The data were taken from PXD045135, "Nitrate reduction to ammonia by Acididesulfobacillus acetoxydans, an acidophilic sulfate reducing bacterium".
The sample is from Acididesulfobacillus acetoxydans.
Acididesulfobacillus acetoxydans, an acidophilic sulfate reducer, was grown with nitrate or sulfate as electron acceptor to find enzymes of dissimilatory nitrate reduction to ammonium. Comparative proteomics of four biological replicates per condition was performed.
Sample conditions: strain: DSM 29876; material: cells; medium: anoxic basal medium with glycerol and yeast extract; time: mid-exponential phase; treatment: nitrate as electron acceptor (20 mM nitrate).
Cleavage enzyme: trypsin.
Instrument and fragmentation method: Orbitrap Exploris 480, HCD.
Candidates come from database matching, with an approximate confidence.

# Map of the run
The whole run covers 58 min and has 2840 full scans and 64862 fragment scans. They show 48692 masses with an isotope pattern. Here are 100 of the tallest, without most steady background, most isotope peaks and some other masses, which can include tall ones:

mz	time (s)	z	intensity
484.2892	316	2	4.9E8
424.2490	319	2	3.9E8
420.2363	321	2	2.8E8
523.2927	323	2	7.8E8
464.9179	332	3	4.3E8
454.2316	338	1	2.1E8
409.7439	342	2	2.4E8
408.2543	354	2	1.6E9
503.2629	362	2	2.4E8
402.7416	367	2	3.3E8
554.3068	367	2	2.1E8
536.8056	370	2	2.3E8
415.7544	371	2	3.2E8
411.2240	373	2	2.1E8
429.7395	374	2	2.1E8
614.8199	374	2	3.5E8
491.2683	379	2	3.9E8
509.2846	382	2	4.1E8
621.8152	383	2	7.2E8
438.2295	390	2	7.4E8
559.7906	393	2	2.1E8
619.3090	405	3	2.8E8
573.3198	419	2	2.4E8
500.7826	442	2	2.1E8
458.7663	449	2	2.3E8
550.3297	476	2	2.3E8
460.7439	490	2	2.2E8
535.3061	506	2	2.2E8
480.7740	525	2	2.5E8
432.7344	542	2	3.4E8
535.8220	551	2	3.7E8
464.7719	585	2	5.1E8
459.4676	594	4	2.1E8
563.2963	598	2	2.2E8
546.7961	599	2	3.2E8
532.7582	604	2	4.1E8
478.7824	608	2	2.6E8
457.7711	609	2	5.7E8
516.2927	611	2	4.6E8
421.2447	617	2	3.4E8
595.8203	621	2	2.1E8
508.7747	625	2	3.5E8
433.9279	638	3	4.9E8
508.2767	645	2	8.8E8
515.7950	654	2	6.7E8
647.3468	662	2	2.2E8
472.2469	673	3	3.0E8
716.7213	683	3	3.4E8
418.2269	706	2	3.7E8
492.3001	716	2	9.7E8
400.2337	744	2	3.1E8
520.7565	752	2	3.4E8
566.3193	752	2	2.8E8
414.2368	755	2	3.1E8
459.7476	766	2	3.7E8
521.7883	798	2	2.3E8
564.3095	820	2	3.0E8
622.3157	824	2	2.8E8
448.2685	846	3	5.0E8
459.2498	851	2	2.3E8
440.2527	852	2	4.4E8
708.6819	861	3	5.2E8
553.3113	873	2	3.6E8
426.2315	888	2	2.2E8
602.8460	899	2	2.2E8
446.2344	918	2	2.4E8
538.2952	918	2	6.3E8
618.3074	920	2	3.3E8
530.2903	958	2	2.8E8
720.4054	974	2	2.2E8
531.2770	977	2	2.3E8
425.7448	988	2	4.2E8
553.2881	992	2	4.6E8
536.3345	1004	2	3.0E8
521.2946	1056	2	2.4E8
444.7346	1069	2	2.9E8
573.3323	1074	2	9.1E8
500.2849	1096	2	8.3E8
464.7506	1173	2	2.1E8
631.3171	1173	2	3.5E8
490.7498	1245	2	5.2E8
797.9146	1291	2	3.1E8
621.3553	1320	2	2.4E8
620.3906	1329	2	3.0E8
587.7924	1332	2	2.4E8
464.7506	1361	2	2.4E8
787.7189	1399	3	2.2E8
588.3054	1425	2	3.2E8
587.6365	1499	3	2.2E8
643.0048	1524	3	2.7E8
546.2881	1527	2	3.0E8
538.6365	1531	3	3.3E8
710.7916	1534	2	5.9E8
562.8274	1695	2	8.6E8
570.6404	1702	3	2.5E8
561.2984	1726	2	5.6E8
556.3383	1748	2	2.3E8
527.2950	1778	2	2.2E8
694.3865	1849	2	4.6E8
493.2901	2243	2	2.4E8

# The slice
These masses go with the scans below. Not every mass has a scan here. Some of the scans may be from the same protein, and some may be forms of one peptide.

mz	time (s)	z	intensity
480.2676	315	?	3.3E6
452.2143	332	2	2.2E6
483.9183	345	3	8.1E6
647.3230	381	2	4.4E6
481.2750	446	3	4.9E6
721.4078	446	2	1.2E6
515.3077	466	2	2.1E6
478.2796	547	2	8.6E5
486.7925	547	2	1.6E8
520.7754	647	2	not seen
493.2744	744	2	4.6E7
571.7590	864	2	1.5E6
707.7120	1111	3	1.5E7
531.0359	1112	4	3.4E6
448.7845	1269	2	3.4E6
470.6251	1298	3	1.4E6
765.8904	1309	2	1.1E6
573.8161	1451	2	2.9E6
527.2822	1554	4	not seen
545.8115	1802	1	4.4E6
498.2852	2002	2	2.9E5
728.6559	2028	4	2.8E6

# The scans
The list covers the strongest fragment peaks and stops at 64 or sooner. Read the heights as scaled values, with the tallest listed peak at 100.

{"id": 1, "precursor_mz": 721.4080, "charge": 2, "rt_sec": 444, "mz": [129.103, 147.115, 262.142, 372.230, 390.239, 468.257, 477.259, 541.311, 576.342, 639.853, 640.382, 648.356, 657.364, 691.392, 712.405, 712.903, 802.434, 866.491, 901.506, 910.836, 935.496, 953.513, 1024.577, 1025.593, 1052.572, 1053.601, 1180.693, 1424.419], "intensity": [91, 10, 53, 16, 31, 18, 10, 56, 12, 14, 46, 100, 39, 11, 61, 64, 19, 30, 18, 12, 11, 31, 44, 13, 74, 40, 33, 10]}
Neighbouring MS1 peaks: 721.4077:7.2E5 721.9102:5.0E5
Proposed peptides:
* IVRGDVPESVKDK (confidence 99%)
Protein: Chaperone protein ClpB (clpB, A0A8S0WGE1)
Fragment annotation: 147.115 y(1), 262.142 y(2), 390.239 y(3), 576.342 y(5), 802.434 y(7), 901.506 y(8), 541.311 b(5), 640.382 b(6), 866.491 b(8), 953.513 b(9), 477.259 b(9)++, 1052.572 b(10), 1180.693 b(11), 648.356 b(12)++, 129.103 y(1)-H2O, 372.230 y(3)-H2O, 935.496 b(9)-H2O, 468.257 b(9)-H2O++, 639.853 b(12)-NH3++, 712.405 precursor-H2O++, 712.903 precursor-NH3++

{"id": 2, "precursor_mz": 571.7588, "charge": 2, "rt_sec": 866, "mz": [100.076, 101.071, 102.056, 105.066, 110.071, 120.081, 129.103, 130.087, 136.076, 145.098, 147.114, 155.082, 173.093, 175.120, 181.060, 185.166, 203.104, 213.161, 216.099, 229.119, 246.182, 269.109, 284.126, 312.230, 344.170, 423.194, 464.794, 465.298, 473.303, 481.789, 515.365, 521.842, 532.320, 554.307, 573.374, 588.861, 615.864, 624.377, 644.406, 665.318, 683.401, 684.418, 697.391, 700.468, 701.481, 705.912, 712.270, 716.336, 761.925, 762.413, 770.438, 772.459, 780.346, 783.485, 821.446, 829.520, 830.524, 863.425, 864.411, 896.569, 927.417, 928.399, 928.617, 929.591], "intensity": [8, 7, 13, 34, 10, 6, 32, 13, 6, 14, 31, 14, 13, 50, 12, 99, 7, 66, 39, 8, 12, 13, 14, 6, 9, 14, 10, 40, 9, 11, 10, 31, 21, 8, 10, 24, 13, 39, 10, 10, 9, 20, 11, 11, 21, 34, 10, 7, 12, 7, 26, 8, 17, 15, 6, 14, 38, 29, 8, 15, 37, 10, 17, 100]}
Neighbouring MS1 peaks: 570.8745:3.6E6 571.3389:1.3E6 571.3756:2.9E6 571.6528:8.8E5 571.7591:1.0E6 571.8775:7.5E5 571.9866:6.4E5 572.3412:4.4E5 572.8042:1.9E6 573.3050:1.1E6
Proposed peptides:
* SQFDEIM[Oxidation]EK (confidence 90%)
Protein: Control of competence regulator ComK, YlbF/YmcA (DEACI_0469, A0A8S0X373)
Fragment annotation: 147.114 y(1), 423.194 y(3), 665.318 y(5), 780.346 y(6), 927.417 y(7), 216.099 b(2), 129.103 y(1)-H2O, 130.087 y(1)-NH3, 101.071 Q immonium, 102.056 E immonium, 120.081 F immonium

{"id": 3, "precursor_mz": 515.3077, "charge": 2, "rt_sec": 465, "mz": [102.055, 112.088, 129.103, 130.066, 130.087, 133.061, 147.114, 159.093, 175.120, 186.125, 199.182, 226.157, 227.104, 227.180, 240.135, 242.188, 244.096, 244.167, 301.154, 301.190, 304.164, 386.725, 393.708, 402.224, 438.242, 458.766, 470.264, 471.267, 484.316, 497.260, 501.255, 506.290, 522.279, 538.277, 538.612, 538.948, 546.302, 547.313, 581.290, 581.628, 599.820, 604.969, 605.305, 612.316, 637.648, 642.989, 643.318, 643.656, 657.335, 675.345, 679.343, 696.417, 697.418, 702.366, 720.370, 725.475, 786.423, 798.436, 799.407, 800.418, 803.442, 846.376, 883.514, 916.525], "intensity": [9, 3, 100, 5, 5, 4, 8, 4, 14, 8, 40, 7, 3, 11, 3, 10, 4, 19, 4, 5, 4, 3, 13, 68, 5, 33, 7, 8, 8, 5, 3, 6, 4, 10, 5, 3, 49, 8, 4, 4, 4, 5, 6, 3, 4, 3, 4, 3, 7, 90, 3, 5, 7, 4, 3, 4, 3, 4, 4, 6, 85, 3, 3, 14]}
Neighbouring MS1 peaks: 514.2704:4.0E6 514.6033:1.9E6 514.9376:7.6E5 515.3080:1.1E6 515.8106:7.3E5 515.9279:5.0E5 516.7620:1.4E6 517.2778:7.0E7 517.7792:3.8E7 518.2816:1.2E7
Proposed peptides:
* ILKESGLNR (confidence 90%)
Protein: Chaperone protein ClpB (clpB, A0A8S0WGE1)
Fragment annotation: 175.120 y(1), 546.302 y(5), 675.345 y(6), 803.442 y(7), 402.224 y(7)++, 916.525 y(8), 458.766 y(8)++, 227.180 b(2), 484.316 b(4), 657.335 y(6)-H2O, 393.708 y(7)-NH3++, 199.182 a(2), 242.188 LK internal, 102.055 E immonium, 112.088 R-NH3 immonium

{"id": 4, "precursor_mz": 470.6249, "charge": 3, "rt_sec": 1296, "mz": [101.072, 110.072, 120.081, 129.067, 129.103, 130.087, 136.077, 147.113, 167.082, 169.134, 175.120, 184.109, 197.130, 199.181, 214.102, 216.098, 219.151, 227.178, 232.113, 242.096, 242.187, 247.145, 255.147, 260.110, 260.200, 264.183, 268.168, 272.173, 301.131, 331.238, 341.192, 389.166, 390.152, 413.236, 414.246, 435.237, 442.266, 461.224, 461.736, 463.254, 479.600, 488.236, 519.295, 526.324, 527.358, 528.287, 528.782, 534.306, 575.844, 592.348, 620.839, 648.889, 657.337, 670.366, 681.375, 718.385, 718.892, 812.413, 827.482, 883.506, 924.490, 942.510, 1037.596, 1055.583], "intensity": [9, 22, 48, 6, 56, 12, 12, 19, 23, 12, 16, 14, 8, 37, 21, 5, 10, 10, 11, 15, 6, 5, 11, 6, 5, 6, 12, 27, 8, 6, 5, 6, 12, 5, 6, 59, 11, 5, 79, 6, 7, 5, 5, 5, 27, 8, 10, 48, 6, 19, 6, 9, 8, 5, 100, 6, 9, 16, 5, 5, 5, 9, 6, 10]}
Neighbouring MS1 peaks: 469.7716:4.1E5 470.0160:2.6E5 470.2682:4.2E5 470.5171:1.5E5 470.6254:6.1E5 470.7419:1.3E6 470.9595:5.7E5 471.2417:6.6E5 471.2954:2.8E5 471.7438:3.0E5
Proposed peptides:
* LLKLDYHPVAIK (confidence 99%)
Protein: Uncharacterized ArCR, COG2043 (DEACI_1328, A0A8S0Y2D8)
Fragment annotation: 147.113 y(1), 260.200 y(2), 331.238 y(3), 527.358 y(5), 264.183 y(5)++, 827.482 y(7), 414.246 y(7)++, 942.510 y(8), 1055.583 y(9), 592.348 y(10)++, 648.889 y(11)++, 227.178 b(2), 883.506 b(7), 442.266 b(7)++, 575.844 b(10)++, 129.103 y(1)-H2O, 130.087 y(1)-NH3, 242.187 y(2)-H2O, 924.490 y(8)-H2O, 463.254 y(8)-NH3++, 1037.596 y(9)-H2O, 519.295 y(9)-H2O++, 169.134 b(3)-H2O++, 199.181 a(2), 268.168 PVA internal, 110.072 H immonium, 136.077 Y immonium
Probable co-eluting peptide: QMFVYPR, 2+, precursor 470.74. Ions: 175.120 y(1), 260.110 b(2), 272.173 y(2), 435.237 y(3), 534.306 y(4), 681.375 y(5), 812.413 y(6)

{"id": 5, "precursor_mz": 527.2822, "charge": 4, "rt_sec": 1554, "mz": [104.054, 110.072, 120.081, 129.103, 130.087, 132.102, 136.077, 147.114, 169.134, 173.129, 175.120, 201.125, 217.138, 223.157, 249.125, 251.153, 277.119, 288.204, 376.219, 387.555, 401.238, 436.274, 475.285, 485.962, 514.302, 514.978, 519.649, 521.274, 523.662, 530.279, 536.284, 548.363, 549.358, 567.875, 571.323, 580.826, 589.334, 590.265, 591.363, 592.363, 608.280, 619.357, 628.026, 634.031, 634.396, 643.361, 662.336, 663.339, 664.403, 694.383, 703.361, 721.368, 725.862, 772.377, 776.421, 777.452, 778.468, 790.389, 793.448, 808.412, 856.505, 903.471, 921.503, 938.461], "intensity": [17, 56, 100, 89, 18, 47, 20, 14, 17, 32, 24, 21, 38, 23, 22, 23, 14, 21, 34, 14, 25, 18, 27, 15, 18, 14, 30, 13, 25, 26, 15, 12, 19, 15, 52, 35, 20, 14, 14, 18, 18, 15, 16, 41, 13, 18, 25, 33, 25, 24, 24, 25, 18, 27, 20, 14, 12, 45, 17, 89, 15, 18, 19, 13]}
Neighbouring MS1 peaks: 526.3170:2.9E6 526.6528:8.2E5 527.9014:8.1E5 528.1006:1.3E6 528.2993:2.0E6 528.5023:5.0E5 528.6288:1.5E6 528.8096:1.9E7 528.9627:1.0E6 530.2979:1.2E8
Proposed peptides:
* LRMEITSDPYQLDQIKR (confidence 90%)
Protein: Chaperone protein ClpB (clpB, A0A8S0WGE1)
Fragment annotation: 175.120 y(1), 580.826 y(9)++, 387.555 y(9)+++, 401.238 b(3), 201.125 b(3)++, 530.279 b(4), 643.361 b(5), 104.054 M immonium, 136.077 Y immonium
Probable co-eluting peptide: TPSHIVAIRPLKDGVISDFNVTQK, 5+, precursor 527.90. Ions: 147.114 y(1), 376.219 y(3), 536.284 b(5), 589.334 y(5), 938.461 y(8)

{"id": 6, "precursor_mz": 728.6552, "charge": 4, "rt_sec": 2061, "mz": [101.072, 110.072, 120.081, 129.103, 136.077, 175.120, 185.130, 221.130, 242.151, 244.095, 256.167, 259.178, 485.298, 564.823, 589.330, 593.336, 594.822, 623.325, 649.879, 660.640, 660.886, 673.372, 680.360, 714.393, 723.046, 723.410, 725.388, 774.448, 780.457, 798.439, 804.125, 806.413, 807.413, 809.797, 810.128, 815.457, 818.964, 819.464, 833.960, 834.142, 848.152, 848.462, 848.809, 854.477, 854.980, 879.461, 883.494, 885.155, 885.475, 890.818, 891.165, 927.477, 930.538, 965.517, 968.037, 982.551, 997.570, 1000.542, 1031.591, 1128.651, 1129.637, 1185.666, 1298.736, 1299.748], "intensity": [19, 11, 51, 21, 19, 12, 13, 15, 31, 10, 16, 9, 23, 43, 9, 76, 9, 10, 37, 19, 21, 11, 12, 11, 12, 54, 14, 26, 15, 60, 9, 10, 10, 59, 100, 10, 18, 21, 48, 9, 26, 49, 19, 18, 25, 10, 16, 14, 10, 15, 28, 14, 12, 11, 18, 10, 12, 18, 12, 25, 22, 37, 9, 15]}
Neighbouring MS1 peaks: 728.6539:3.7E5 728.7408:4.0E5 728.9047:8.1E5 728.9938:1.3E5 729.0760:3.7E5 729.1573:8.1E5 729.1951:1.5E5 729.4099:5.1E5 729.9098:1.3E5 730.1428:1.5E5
Proposed peptides:
* AGLQDPNRPLGSFLFLGPTGVGKTELAR (confidence 90%)
Protein: Chaperone protein ClpB (clpB, A0A8S0WGE1)
Fragment annotation: 175.120 y(1), 589.330 y(5), 774.448 y(7), 930.538 y(9), 1031.591 y(10), 1128.651 y(11), 564.823 y(11)++, 1185.666 y(12), 593.336 y(12)++, 1298.736 y(13), 649.879 y(13)++, 723.410 y(14)++, 809.797 y(23)+++, 890.818 y(25)+++, 242.151 b(3), 807.413 b(15)++, 725.388 b(14)-NH3++, 101.072 a(2), 120.081 F immonium, 810.128 y(23)+++ isotope, 1299.748 y(13) isotope

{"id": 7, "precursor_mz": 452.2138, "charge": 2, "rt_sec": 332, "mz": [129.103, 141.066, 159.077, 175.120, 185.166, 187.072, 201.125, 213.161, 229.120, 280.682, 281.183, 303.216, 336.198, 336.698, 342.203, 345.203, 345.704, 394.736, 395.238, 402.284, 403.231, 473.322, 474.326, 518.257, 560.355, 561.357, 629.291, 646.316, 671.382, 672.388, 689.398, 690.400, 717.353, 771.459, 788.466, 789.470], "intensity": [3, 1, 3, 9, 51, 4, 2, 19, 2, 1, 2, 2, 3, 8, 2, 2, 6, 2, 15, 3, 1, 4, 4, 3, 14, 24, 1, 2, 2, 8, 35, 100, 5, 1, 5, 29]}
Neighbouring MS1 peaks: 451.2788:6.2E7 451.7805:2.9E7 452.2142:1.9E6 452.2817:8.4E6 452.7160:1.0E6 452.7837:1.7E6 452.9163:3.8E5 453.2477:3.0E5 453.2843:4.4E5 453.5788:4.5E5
Proposed peptides:
* GEAQDEVR (confidence 90%)
Protein: Chaperone protein ClpB (clpB, A0A8S0WGE1)
Fragment annotation: 175.120 y(1), 403.231 y(3), 518.257 y(4), 646.316 y(5), 717.353 y(6), 187.072 b(2), 629.291 y(5)-NH3, 159.077 a(2)

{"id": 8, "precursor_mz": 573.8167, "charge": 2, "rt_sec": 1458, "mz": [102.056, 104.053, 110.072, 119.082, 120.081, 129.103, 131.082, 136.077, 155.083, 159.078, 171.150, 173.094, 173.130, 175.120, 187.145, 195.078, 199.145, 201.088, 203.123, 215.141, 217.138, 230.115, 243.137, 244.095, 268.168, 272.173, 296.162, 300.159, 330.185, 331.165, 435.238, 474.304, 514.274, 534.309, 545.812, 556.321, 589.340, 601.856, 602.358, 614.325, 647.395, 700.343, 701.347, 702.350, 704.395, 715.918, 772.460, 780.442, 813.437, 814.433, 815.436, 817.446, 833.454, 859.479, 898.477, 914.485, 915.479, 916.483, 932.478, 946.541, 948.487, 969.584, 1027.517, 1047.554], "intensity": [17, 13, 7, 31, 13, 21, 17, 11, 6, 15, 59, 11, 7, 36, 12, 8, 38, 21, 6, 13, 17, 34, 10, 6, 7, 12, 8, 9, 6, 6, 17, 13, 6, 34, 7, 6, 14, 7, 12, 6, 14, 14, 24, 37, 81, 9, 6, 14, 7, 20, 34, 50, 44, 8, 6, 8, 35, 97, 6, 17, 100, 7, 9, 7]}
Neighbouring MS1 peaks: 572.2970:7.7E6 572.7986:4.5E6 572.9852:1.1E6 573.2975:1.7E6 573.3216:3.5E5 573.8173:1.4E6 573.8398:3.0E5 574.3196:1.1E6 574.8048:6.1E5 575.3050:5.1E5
Proposed peptides:
* EALEGIVYPR (confidence 99%)
Protein: Dephospho-CoA kinase (coaE, A0A8S0W443)
Fragment annotation: 175.120 y(1), 272.173 y(2), 435.238 y(3), 534.309 y(4), 647.395 y(5), 833.454 y(7), 946.541 y(8), 201.088 b(2), 815.436 y(7)-H2O, 296.162 b(3)-H2O, 102.056 a(1), 173.094 a(2), 300.159 LEG internal, 136.077 Y immonium
Probable co-eluting peptide: VVMIDDSIVR, 2+, precursor 573.81. Ions: 199.145 b(2), 330.185 b(3), 474.304 y(4), 817.446 y(7), 948.487 y(8), 1047.554 y(9)

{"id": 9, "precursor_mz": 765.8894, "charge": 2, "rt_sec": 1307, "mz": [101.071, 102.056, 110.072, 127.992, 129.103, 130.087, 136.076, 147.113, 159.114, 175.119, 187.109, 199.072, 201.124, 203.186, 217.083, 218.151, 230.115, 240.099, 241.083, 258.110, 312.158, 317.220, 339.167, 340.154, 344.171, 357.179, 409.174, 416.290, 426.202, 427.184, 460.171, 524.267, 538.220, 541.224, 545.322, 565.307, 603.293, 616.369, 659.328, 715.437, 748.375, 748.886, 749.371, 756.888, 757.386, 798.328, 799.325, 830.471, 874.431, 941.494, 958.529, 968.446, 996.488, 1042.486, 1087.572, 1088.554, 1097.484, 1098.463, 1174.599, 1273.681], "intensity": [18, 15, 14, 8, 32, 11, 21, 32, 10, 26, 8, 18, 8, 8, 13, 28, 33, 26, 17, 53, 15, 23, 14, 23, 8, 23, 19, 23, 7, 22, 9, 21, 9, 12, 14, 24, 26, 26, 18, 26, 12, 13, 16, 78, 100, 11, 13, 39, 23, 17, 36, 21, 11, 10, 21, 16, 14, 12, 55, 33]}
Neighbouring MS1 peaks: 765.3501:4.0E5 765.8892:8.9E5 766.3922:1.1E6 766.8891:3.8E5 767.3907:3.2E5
Proposed peptides:
* QEVSEQDVAEVVAK (confidence 99%)
Protein: Chaperone protein ClpB (clpB, A0A8S0WGE1)
Fragment annotation: 147.113 y(1), 218.151 y(2), 317.220 y(3), 416.290 y(4), 616.369 y(6), 715.437 y(7), 830.471 y(8), 958.529 y(9), 1087.572 y(10), 1174.599 y(11), 1273.681 y(12), 258.110 b(2), 357.179 b(3), 129.103 y(1)-H2O, 130.087 y(1)-NH3, 201.124 y(2)-NH3, 941.494 y(9)-NH3, 240.099 b(2)-H2O, 241.083 b(2)-NH3, 339.167 b(3)-H2O, 340.154 b(3)-NH3, 426.202 b(4)-H2O, 427.184 b(4)-NH3, 798.328 b(7)-H2O, 799.325 b(7)-NH3, 968.446 b(9)-H2O, 1097.484 b(10)-H2O, 1098.463 b(10)-NH3, 101.071 a(1), 230.115 a(2), 756.888 precursor-H2O++, 757.386 precursor-NH3++, 159.114 VS-CO internal, 187.109 VS internal, 199.072 SE-H2O internal, 217.083 SE internal, 460.171 SEQD internal, 102.056 E immonium

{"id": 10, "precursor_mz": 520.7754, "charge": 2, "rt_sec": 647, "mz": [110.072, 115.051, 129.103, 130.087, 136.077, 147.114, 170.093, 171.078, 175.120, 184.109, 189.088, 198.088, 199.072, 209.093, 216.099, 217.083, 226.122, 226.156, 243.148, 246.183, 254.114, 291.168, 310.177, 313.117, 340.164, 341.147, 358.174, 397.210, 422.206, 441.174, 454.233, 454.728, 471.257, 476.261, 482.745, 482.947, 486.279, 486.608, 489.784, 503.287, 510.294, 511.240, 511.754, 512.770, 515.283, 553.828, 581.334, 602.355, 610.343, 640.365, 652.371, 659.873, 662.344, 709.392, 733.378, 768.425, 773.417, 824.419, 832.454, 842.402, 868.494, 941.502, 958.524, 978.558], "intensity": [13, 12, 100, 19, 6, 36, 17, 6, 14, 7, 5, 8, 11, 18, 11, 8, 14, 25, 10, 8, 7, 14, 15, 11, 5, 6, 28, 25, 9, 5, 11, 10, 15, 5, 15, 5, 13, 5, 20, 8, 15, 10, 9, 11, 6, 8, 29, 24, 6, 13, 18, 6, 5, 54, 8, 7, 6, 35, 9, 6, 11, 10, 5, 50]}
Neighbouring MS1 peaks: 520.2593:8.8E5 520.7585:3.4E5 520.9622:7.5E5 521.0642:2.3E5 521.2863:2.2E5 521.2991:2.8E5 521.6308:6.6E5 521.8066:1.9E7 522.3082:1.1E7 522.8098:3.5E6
Proposed peptides: none found
Several fragments fit a peptide of similar m/z: GGTDGAALSYK, 2+, precursor 520.26. Ions: 115.051 b(2), 147.114 y(1), 216.099 b(3), 310.177 y(2), 397.210 y(3), 510.294 y(4), 652.371 y(6), 709.392 y(7), 824.419 y(8)

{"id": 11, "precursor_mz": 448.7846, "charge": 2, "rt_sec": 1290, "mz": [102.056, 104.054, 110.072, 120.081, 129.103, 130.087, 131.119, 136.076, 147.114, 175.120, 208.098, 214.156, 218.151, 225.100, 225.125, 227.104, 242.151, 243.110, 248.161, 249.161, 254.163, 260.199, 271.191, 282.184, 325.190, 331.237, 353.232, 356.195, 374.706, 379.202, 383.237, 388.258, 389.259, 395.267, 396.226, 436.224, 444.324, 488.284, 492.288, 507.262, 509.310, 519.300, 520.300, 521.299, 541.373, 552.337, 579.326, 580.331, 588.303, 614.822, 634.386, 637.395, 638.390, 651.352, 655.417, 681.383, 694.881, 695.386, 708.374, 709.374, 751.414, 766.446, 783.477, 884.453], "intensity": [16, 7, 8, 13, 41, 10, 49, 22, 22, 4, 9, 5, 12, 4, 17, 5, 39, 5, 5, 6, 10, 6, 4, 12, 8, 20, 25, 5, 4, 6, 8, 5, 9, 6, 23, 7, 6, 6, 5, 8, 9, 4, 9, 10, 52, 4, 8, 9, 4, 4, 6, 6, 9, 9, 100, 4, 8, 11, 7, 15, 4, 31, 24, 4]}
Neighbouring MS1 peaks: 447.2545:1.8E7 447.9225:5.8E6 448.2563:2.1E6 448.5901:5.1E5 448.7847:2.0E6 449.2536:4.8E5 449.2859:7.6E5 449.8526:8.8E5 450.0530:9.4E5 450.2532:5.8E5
Proposed peptides:
* LQNPLALK (confidence 99%)
Protein: Chaperone protein ClpB (clpB, A0A8S0WGE1)
Fragment annotation: 147.114 y(1), 260.199 y(2), 331.237 y(3), 444.324 y(4), 541.373 y(5), 271.191 y(5)++, 655.417 y(6), 783.477 y(7), 242.151 b(2), 356.195 b(3), 129.103 y(1)-H2O, 130.087 y(1)-NH3, 638.390 y(6)-NH3, 766.446 y(7)-NH3, 225.125 b(2)-NH3, 436.224 b(4)-NH3, 214.156 a(2), 243.110 QN internal, 282.184 PLA internal, 325.190 NPL internal, 395.267 PLAL internal, 396.226 NPLA internal
Probable co-eluting peptide: RPVPEELMAVAK, 3+, precursor 447.25. Ions: 218.151 y(2), 254.163 b(2), 353.232 b(3), 388.258 y(4), 519.300 y(5), 579.326 b(5), 708.374 b(6)

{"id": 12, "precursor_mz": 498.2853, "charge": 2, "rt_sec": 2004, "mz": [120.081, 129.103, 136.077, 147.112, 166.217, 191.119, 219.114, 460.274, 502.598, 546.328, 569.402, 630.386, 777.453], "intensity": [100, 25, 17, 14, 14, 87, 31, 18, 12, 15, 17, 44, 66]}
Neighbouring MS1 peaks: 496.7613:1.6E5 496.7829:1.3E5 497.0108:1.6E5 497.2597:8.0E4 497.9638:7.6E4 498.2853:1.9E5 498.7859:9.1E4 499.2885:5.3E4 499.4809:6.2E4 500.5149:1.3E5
Proposed peptides:
* AFFGLLAEK (confidence 85%)
* none of these (confidence 15%)
Protein: Tyrosine recombinase XerC (xerC, A0A8S0W9F7)
Fragment annotation: 147.112 y(1), 460.274 y(4), 630.386 y(6), 777.453 y(7), 219.114 b(2), 129.103 y(1)-H2O, 191.119 a(2), 120.081 F immonium

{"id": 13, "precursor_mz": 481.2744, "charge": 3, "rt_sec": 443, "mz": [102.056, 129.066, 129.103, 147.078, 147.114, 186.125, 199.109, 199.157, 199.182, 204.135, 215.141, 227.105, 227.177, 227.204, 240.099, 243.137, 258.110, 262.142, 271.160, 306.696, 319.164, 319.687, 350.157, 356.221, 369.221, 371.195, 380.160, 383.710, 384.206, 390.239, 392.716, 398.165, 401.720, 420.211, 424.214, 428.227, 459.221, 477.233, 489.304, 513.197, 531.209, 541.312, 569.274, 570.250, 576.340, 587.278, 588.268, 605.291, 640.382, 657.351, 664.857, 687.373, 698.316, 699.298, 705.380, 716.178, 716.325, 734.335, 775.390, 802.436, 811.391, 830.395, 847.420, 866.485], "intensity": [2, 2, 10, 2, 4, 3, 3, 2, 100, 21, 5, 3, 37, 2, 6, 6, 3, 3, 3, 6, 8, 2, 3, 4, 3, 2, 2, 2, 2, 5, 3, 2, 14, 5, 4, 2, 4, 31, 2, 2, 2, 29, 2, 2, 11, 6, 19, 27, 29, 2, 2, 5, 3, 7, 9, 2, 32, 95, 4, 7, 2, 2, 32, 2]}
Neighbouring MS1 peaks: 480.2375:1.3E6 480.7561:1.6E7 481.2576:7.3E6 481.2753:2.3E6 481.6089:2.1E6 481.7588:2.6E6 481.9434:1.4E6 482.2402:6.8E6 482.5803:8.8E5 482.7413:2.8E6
The same neutral mass as scan 1, at another charge and at about the same time. Recurring here: that scan's b(5), b(6), b(8), y(1), y(2), y(3), y(5) and y(7).
Proposed peptides:
* IVRGDVPESVKDK (confidence 99%)
Protein: Chaperone protein ClpB (clpB, A0A8S0WGE1)
Fragment annotation: 147.114 y(1), 262.142 y(2), 390.239 y(3), 489.304 y(4), 576.340 y(5), 705.380 y(6), 802.436 y(7), 401.720 y(7)++, 541.312 b(5), 271.160 b(5)++, 640.382 b(6), 369.221 b(7)++, 866.485 b(8), 129.103 y(1)-H2O, 687.373 y(6)-H2O, 392.716 y(7)-H2O++, 102.056 E immonium
Probable co-eluting peptide: LLEQGTDGK, 2+, precursor 480.76. Ions: 204.135 y(2), 227.177 b(2), 319.164 y(3), 356.221 b(3), 420.211 y(4), 477.233 y(5), 605.291 y(6), 734.335 y(7), 847.420 y(8)

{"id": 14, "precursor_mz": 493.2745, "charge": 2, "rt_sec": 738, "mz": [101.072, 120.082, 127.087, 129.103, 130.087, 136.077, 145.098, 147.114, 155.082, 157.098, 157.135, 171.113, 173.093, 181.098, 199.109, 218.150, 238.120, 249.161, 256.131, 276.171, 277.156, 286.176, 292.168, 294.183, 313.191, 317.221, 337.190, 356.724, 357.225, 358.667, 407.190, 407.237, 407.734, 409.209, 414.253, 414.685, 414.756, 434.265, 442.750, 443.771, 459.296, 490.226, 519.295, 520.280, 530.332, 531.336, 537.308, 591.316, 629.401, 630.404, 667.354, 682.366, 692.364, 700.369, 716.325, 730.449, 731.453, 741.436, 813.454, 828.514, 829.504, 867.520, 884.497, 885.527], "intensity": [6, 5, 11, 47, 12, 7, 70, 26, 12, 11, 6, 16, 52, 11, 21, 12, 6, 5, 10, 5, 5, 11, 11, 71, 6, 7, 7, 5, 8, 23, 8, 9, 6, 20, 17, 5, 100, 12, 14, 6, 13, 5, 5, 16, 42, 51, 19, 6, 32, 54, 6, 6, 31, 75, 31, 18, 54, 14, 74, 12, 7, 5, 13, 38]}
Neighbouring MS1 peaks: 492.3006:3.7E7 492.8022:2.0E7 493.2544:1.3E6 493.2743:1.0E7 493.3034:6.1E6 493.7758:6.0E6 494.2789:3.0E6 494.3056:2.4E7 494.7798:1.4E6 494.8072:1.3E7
Proposed peptides:
* TAIYKDFK (confidence 99%)
Protein: Control of competence regulator ComK, YlbF/YmcA (DEACI_0469, A0A8S0X373)
Fragment annotation: 147.114 y(1), 294.183 y(2), 409.209 y(3), 537.308 y(4), 700.369 y(5), 813.454 y(6), 884.497 y(7), 442.750 y(7)++, 173.093 b(2), 286.176 b(3), 692.364 b(6), 129.103 y(1)-H2O, 130.087 y(1)-NH3, 276.171 y(2)-H2O, 277.156 y(2)-NH3, 519.295 y(4)-H2O, 520.280 y(4)-NH3, 682.366 y(5)-H2O, 155.082 b(2)-H2O, 145.098 a(2), 292.168 YK internal, 120.082 F immonium, 136.077 Y immonium
Probable co-eluting peptide: VGPTVAAAVAK, 2+, precursor 492.30. Ions: 157.098 b(2), 218.150 y(2), 317.221 y(3), 459.296 y(5), 530.332 y(6), 629.401 y(7), 730.449 y(8)

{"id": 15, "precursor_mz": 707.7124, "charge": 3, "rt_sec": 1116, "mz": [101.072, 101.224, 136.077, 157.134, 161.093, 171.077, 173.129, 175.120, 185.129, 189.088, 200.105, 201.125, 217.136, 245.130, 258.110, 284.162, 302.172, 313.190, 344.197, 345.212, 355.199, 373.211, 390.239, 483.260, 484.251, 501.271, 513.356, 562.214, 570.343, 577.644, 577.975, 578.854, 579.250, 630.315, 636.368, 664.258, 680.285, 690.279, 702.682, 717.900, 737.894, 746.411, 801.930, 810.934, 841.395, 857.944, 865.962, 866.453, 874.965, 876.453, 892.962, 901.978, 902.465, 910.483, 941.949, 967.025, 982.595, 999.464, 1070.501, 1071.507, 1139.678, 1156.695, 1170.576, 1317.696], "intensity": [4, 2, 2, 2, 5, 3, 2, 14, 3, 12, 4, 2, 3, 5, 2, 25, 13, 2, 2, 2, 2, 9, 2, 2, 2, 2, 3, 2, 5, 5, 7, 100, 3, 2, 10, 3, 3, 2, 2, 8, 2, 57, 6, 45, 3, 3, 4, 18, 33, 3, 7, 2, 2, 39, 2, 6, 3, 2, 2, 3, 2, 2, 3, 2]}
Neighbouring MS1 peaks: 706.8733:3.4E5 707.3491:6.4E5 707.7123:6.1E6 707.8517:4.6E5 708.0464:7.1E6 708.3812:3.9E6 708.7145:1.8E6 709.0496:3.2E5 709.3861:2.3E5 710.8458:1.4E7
Proposed peptides:
* TSLAQEGYDPVYGARPLKR (confidence 99%)
Protein: Chaperone protein ClpB (clpB, A0A8S0WGE1)
Fragment annotation: 175.120 y(1), 513.356 y(4), 1156.695 y(10), 578.854 y(10)++, 636.368 y(11)++, 717.900 y(12)++, 746.411 y(13)++, 810.934 y(14)++, 874.965 y(15)++, 910.483 y(16)++, 967.025 y(17)++, 189.088 b(2), 302.172 b(3), 373.211 b(4), 501.271 b(5), 630.315 b(6), 1139.678 y(10)-NH3, 570.343 y(10)-NH3++, 737.894 y(13)-NH3++, 801.930 y(14)-H2O++, 865.962 y(15)-H2O++, 866.453 y(15)-NH3++, 171.077 b(2)-H2O, 284.162 b(3)-H2O, 355.199 b(4)-H2O, 483.260 b(5)-H2O, 161.093 a(2), 157.134 LA-CO internal, 173.129 SL-CO internal, 185.129 LA internal, 200.105 AQ internal, 201.125 SL internal, 258.110 QE internal, 313.190 LAQ internal, 101.072 Q immonium, 136.077 Y immonium

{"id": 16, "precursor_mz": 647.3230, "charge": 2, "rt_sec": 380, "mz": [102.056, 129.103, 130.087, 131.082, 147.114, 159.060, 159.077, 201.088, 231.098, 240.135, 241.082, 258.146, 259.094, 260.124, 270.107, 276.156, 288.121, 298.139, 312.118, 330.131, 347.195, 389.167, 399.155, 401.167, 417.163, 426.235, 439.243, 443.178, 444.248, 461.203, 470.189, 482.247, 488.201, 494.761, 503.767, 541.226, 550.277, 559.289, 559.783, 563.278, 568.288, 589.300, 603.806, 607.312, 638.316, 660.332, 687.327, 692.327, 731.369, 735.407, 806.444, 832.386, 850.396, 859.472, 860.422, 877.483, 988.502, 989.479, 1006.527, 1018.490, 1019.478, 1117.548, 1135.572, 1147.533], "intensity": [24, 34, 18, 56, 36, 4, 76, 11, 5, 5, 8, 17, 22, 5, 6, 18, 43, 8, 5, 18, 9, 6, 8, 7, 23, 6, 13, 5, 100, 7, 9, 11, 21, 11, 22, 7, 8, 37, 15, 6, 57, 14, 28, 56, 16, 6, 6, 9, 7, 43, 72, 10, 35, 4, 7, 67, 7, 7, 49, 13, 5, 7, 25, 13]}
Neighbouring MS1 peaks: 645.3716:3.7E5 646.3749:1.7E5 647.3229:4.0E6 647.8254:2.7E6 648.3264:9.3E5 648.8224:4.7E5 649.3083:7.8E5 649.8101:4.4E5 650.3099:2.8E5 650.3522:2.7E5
Proposed peptides:
* SAEEAAKYPAEK (confidence 99%)
Protein: Uncharacterized ArCR, COG2043 (DEACI_1328, A0A8S0Y2D8)
Fragment annotation: 147.114 y(1), 276.156 y(2), 347.195 y(3), 444.248 y(4), 607.312 y(5), 735.407 y(6), 806.444 y(7), 877.483 y(8), 439.243 y(8)++, 1006.527 y(9), 503.767 y(9)++, 1135.572 y(10), 568.288 y(10)++, 603.806 y(11)++, 159.077 b(2), 288.121 b(3), 417.163 b(4), 488.201 b(5), 687.327 b(7), 850.396 b(8), 1018.490 b(10), 1147.533 b(11), 129.103 y(1)-H2O, 130.087 y(1)-NH3, 258.146 y(2)-H2O, 426.235 y(4)-H2O, 589.300 y(5)-H2O, 859.472 y(8)-H2O, 494.761 y(9)-H2O++, 1117.548 y(10)-H2O, 270.107 b(3)-H2O, 399.155 b(4)-H2O, 470.189 b(5)-H2O, 541.226 b(6)-H2O, 832.386 b(8)-H2O, 131.082 a(2), 260.124 a(3), 389.167 a(4), 638.316 precursor-H2O++, 201.088 AE internal, 231.098 EE-CO internal, 241.082 EE-H2O internal, 259.094 EE internal, 298.139 PAE internal, 312.118 AEE-H2O internal, 330.131 AEE internal, 401.167 AEEA internal, 461.203 YPAE internal, 102.056 E immonium

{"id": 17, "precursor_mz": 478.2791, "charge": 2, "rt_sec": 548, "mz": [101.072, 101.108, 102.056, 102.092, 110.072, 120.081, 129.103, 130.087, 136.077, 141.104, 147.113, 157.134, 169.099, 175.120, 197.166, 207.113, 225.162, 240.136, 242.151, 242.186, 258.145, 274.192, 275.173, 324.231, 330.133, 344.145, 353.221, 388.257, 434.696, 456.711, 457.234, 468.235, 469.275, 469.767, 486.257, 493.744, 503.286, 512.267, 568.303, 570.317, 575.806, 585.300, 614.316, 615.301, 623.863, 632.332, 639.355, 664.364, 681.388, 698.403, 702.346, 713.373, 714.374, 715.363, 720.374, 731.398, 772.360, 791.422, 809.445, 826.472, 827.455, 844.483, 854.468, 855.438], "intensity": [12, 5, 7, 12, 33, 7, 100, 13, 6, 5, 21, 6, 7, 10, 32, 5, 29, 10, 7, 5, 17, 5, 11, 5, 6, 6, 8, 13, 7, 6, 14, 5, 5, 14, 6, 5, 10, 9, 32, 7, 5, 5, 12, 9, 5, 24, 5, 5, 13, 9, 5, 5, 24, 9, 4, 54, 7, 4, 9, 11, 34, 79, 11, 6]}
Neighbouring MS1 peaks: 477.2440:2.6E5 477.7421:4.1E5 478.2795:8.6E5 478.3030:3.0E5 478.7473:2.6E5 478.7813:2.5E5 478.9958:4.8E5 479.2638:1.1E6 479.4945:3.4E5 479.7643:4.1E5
Proposed peptides: unknown

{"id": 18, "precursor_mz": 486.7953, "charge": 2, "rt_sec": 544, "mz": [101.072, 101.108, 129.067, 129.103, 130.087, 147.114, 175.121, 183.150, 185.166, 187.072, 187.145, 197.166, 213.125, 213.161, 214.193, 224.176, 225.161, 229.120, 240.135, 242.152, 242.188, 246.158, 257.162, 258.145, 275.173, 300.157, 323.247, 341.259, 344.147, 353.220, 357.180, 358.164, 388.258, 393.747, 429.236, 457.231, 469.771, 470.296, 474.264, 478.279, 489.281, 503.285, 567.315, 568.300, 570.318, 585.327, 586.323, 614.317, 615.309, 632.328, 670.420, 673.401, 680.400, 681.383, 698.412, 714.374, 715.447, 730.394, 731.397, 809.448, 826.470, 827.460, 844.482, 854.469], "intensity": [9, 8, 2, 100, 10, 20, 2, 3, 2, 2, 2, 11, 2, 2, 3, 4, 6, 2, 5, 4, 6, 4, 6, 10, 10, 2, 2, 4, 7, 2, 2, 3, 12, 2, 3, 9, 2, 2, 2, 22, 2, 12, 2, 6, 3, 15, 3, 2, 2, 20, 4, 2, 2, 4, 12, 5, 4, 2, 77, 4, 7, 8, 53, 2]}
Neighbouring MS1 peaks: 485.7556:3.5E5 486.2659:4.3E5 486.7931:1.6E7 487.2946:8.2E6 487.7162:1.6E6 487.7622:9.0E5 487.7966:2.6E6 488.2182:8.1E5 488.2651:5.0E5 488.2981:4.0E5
Proposed peptides:
* KLVEDLQK (confidence 99%)
Protein: Control of competence regulator ComK, YlbF/YmcA (DEACI_0469, A0A8S0X373)
Fragment annotation: 147.114 y(1), 275.173 y(2), 388.258 y(3), 503.285 y(4), 632.328 y(5), 731.397 y(6), 844.482 y(7), 242.188 b(2), 341.259 b(3), 470.296 b(4), 585.327 b(5), 698.412 b(6), 826.470 b(7), 129.103 y(1)-H2O, 130.087 y(1)-NH3, 257.162 y(2)-H2O, 258.145 y(2)-NH3, 614.317 y(5)-H2O, 714.374 y(6)-NH3, 827.460 y(7)-NH3, 224.176 b(2)-H2O, 225.161 b(2)-NH3, 323.247 b(3)-H2O, 567.315 b(5)-H2O, 568.300 b(5)-NH3, 680.400 b(6)-H2O, 681.383 b(6)-NH3, 809.448 b(7)-NH3, 101.108 a(1), 214.193 a(2), 670.420 a(6), 478.279 precursor-NH3++, 185.166 LV-CO internal, 213.161 LV internal, 229.120 VE internal, 242.152 LQ internal, 344.147 VED internal, 357.180 DLQ internal, 358.164 EDL internal, 457.231 LVED internal, 101.072 Q immonium

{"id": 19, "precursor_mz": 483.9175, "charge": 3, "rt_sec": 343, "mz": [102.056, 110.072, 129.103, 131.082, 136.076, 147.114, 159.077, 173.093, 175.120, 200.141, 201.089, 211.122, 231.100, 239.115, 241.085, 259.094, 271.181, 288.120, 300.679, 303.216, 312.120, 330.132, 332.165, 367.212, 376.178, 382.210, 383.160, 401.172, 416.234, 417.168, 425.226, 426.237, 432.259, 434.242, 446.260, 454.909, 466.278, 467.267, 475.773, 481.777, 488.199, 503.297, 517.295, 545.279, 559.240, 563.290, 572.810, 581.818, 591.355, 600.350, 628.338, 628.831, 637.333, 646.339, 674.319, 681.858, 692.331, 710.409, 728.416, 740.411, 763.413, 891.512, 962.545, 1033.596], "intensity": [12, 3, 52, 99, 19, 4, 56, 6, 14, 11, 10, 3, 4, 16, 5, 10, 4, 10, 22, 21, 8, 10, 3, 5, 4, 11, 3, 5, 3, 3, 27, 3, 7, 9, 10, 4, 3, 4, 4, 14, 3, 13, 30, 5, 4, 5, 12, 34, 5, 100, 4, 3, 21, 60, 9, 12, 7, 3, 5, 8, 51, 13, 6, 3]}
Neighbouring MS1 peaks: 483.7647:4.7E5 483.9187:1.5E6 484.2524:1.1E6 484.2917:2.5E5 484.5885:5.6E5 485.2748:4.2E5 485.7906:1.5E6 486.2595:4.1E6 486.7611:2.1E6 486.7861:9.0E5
Relative to scan 16, this peptide measures about 156.10 Da heavier. Recurring here: that scan's b(2), b(3), b(4) and b(5). Moved by the same mass: that scan's y(1) to 303.216 (y(2) here), y(2) to 432.259 (y(3) here), y(3) to 503.297 (y(4) here), y(4) to 600.350 (y(5) here), y(5) to 763.413 (y(6) here).
Proposed peptides:
* SAEEAAKYPAEKR (confidence 99%)
Protein: Uncharacterized ArCR, COG2043 (DEACI_1328, A0A8S0Y2D8)
Fragment annotation: 175.120 y(1), 303.216 y(2), 432.259 y(3), 503.297 y(4), 600.350 y(5), 300.679 y(5)++, 763.413 y(6), 382.210 y(6)++, 891.512 y(7), 446.260 y(7)++, 962.545 y(8), 481.777 y(8)++, 517.295 y(9)++, 581.818 y(10)++, 646.339 y(11)++, 681.858 y(12)++, 454.909 y(12)+++, 159.077 b(2), 288.120 b(3), 417.168 b(4), 488.199 b(5), 559.240 b(6), 572.810 y(10)-H2O++, 637.333 y(11)-H2O++, 131.082 a(2), 173.093 AE-CO internal, 200.141 AK internal, 201.089 AE internal, 231.100 EE-CO internal, 241.085 EE-H2O internal, 259.094 EE internal, 312.120 AEE-H2O internal, 330.132 AEE internal, 332.165 YPA internal, 401.172 AEEA internal, 426.237 PAEK internal, 434.242 AAKY internal, 102.056 E immonium, 136.076 Y immonium

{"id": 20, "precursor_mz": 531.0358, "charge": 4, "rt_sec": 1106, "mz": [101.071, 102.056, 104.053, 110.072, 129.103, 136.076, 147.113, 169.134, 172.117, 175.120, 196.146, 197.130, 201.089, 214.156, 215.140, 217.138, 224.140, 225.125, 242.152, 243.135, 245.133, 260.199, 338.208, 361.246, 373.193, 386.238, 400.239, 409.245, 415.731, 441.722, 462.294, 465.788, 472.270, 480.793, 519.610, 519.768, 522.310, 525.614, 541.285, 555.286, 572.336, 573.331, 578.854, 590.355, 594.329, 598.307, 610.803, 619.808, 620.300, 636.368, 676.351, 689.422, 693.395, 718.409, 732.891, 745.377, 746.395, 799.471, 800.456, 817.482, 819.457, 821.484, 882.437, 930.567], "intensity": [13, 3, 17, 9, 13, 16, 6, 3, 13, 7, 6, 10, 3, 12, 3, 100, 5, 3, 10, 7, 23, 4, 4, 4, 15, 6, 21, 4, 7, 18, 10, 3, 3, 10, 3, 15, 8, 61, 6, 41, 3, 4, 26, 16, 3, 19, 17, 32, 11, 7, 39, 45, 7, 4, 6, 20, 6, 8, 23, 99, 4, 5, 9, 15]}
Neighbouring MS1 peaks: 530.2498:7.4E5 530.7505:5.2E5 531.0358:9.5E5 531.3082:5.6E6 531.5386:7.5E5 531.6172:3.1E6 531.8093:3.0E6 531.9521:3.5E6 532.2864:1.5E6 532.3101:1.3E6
Same neutral mass as scan 15, at another charge and at about the same time. Recurring here: scan 15's y(1), y(10)++ and y(11)++.
Proposed peptides:
* TSLAQEGYDPVYGARPLKR (confidence 90%)
Protein: Chaperone protein ClpB (clpB, A0A8S0WGE1)
Fragment annotation: 175.120 y(1), 480.793 y(8)++, 578.854 y(10)++, 386.238 y(10)+++, 636.368 y(11)++, 101.071 Q immonium, 102.056 E immonium, 136.076 Y immonium
Probable co-eluting peptide: MIQVQTTLK, 2+, precursor 531.31. Ions: 147.113 y(1), 245.133 b(2), 260.199 y(2), 361.246 y(3), 373.193 b(3), 462.294 y(4), 590.355 y(5), 689.422 y(6), 817.482 y(7), 930.567 y(8)

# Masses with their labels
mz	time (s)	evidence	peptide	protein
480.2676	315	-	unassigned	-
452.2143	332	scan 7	GEAQDEVR	clpB
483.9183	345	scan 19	SAEEAAKYPAEKR	Uncharacterized ArCR, COG2043 (A0A8S0Y2D8)
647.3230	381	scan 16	SAEEAAKYPAEK	Uncharacterized ArCR, COG2043 (A0A8S0Y2D8)
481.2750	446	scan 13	IVRGDVPESVKDK	clpB
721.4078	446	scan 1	IVRGDVPESVKDK	clpB
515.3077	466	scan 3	ILKESGLNR	clpB
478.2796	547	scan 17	unassigned	-
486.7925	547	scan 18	KLVEDLQK	Control of competence regulator ComK, YlbF/YmcA (A0A8S0X373)
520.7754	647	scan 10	unassigned	-
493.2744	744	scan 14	TAIYKDFK	Control of competence regulator ComK, YlbF/YmcA (A0A8S0X373)
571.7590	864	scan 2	SQFDEIM[Oxidation]EK	Control of competence regulator ComK, YlbF/YmcA (A0A8S0X373)
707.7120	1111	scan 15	TSLAQEGYDPVYGARPLKR	clpB
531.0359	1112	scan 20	TSLAQEGYDPVYGARPLKR	clpB
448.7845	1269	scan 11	LQNPLALK	clpB
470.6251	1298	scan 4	LLKLDYHPVAIK	Uncharacterized ArCR, COG2043 (A0A8S0Y2D8)
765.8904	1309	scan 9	QEVSEQDVAEVVAK	clpB
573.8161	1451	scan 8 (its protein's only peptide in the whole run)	EALEGIVYPR	coaE (rests on one peptide)
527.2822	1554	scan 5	LRMEITSDPYQLDQIKR	clpB
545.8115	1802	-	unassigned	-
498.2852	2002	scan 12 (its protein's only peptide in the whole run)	AFFGLLAEK	xerC (rests on one peptide)
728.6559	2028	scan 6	AGLQDPNRPLGSFLFLGPTGVGKTELAR	clpB

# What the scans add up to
- Scans 1, 3, 5, 6, 7, 9, 11, 13, 15 and 20: 8 peptides of Chaperone protein ClpB (clpB, A0A8S0WGE1). These scans cover residues 128-136, 226-238, 403-419, 532-545, 592-619, 735-742, 805-823 and 829-836 of its 865 residues.
- Scans 2, 14 and 18: 3 peptides of Control of competence regulator ComK, YlbF/YmcA (DEACI_0469, A0A8S0X373). These scans cover residues 2-10, 21-28 and 42-49 of its 116 residues.
- Scans 4, 16 and 19: 3 peptides of Uncharacterized ArCR, COG2043 (DEACI_1328, A0A8S0Y2D8). These scans cover residues 20-31 and 35-47 of its 261 residues.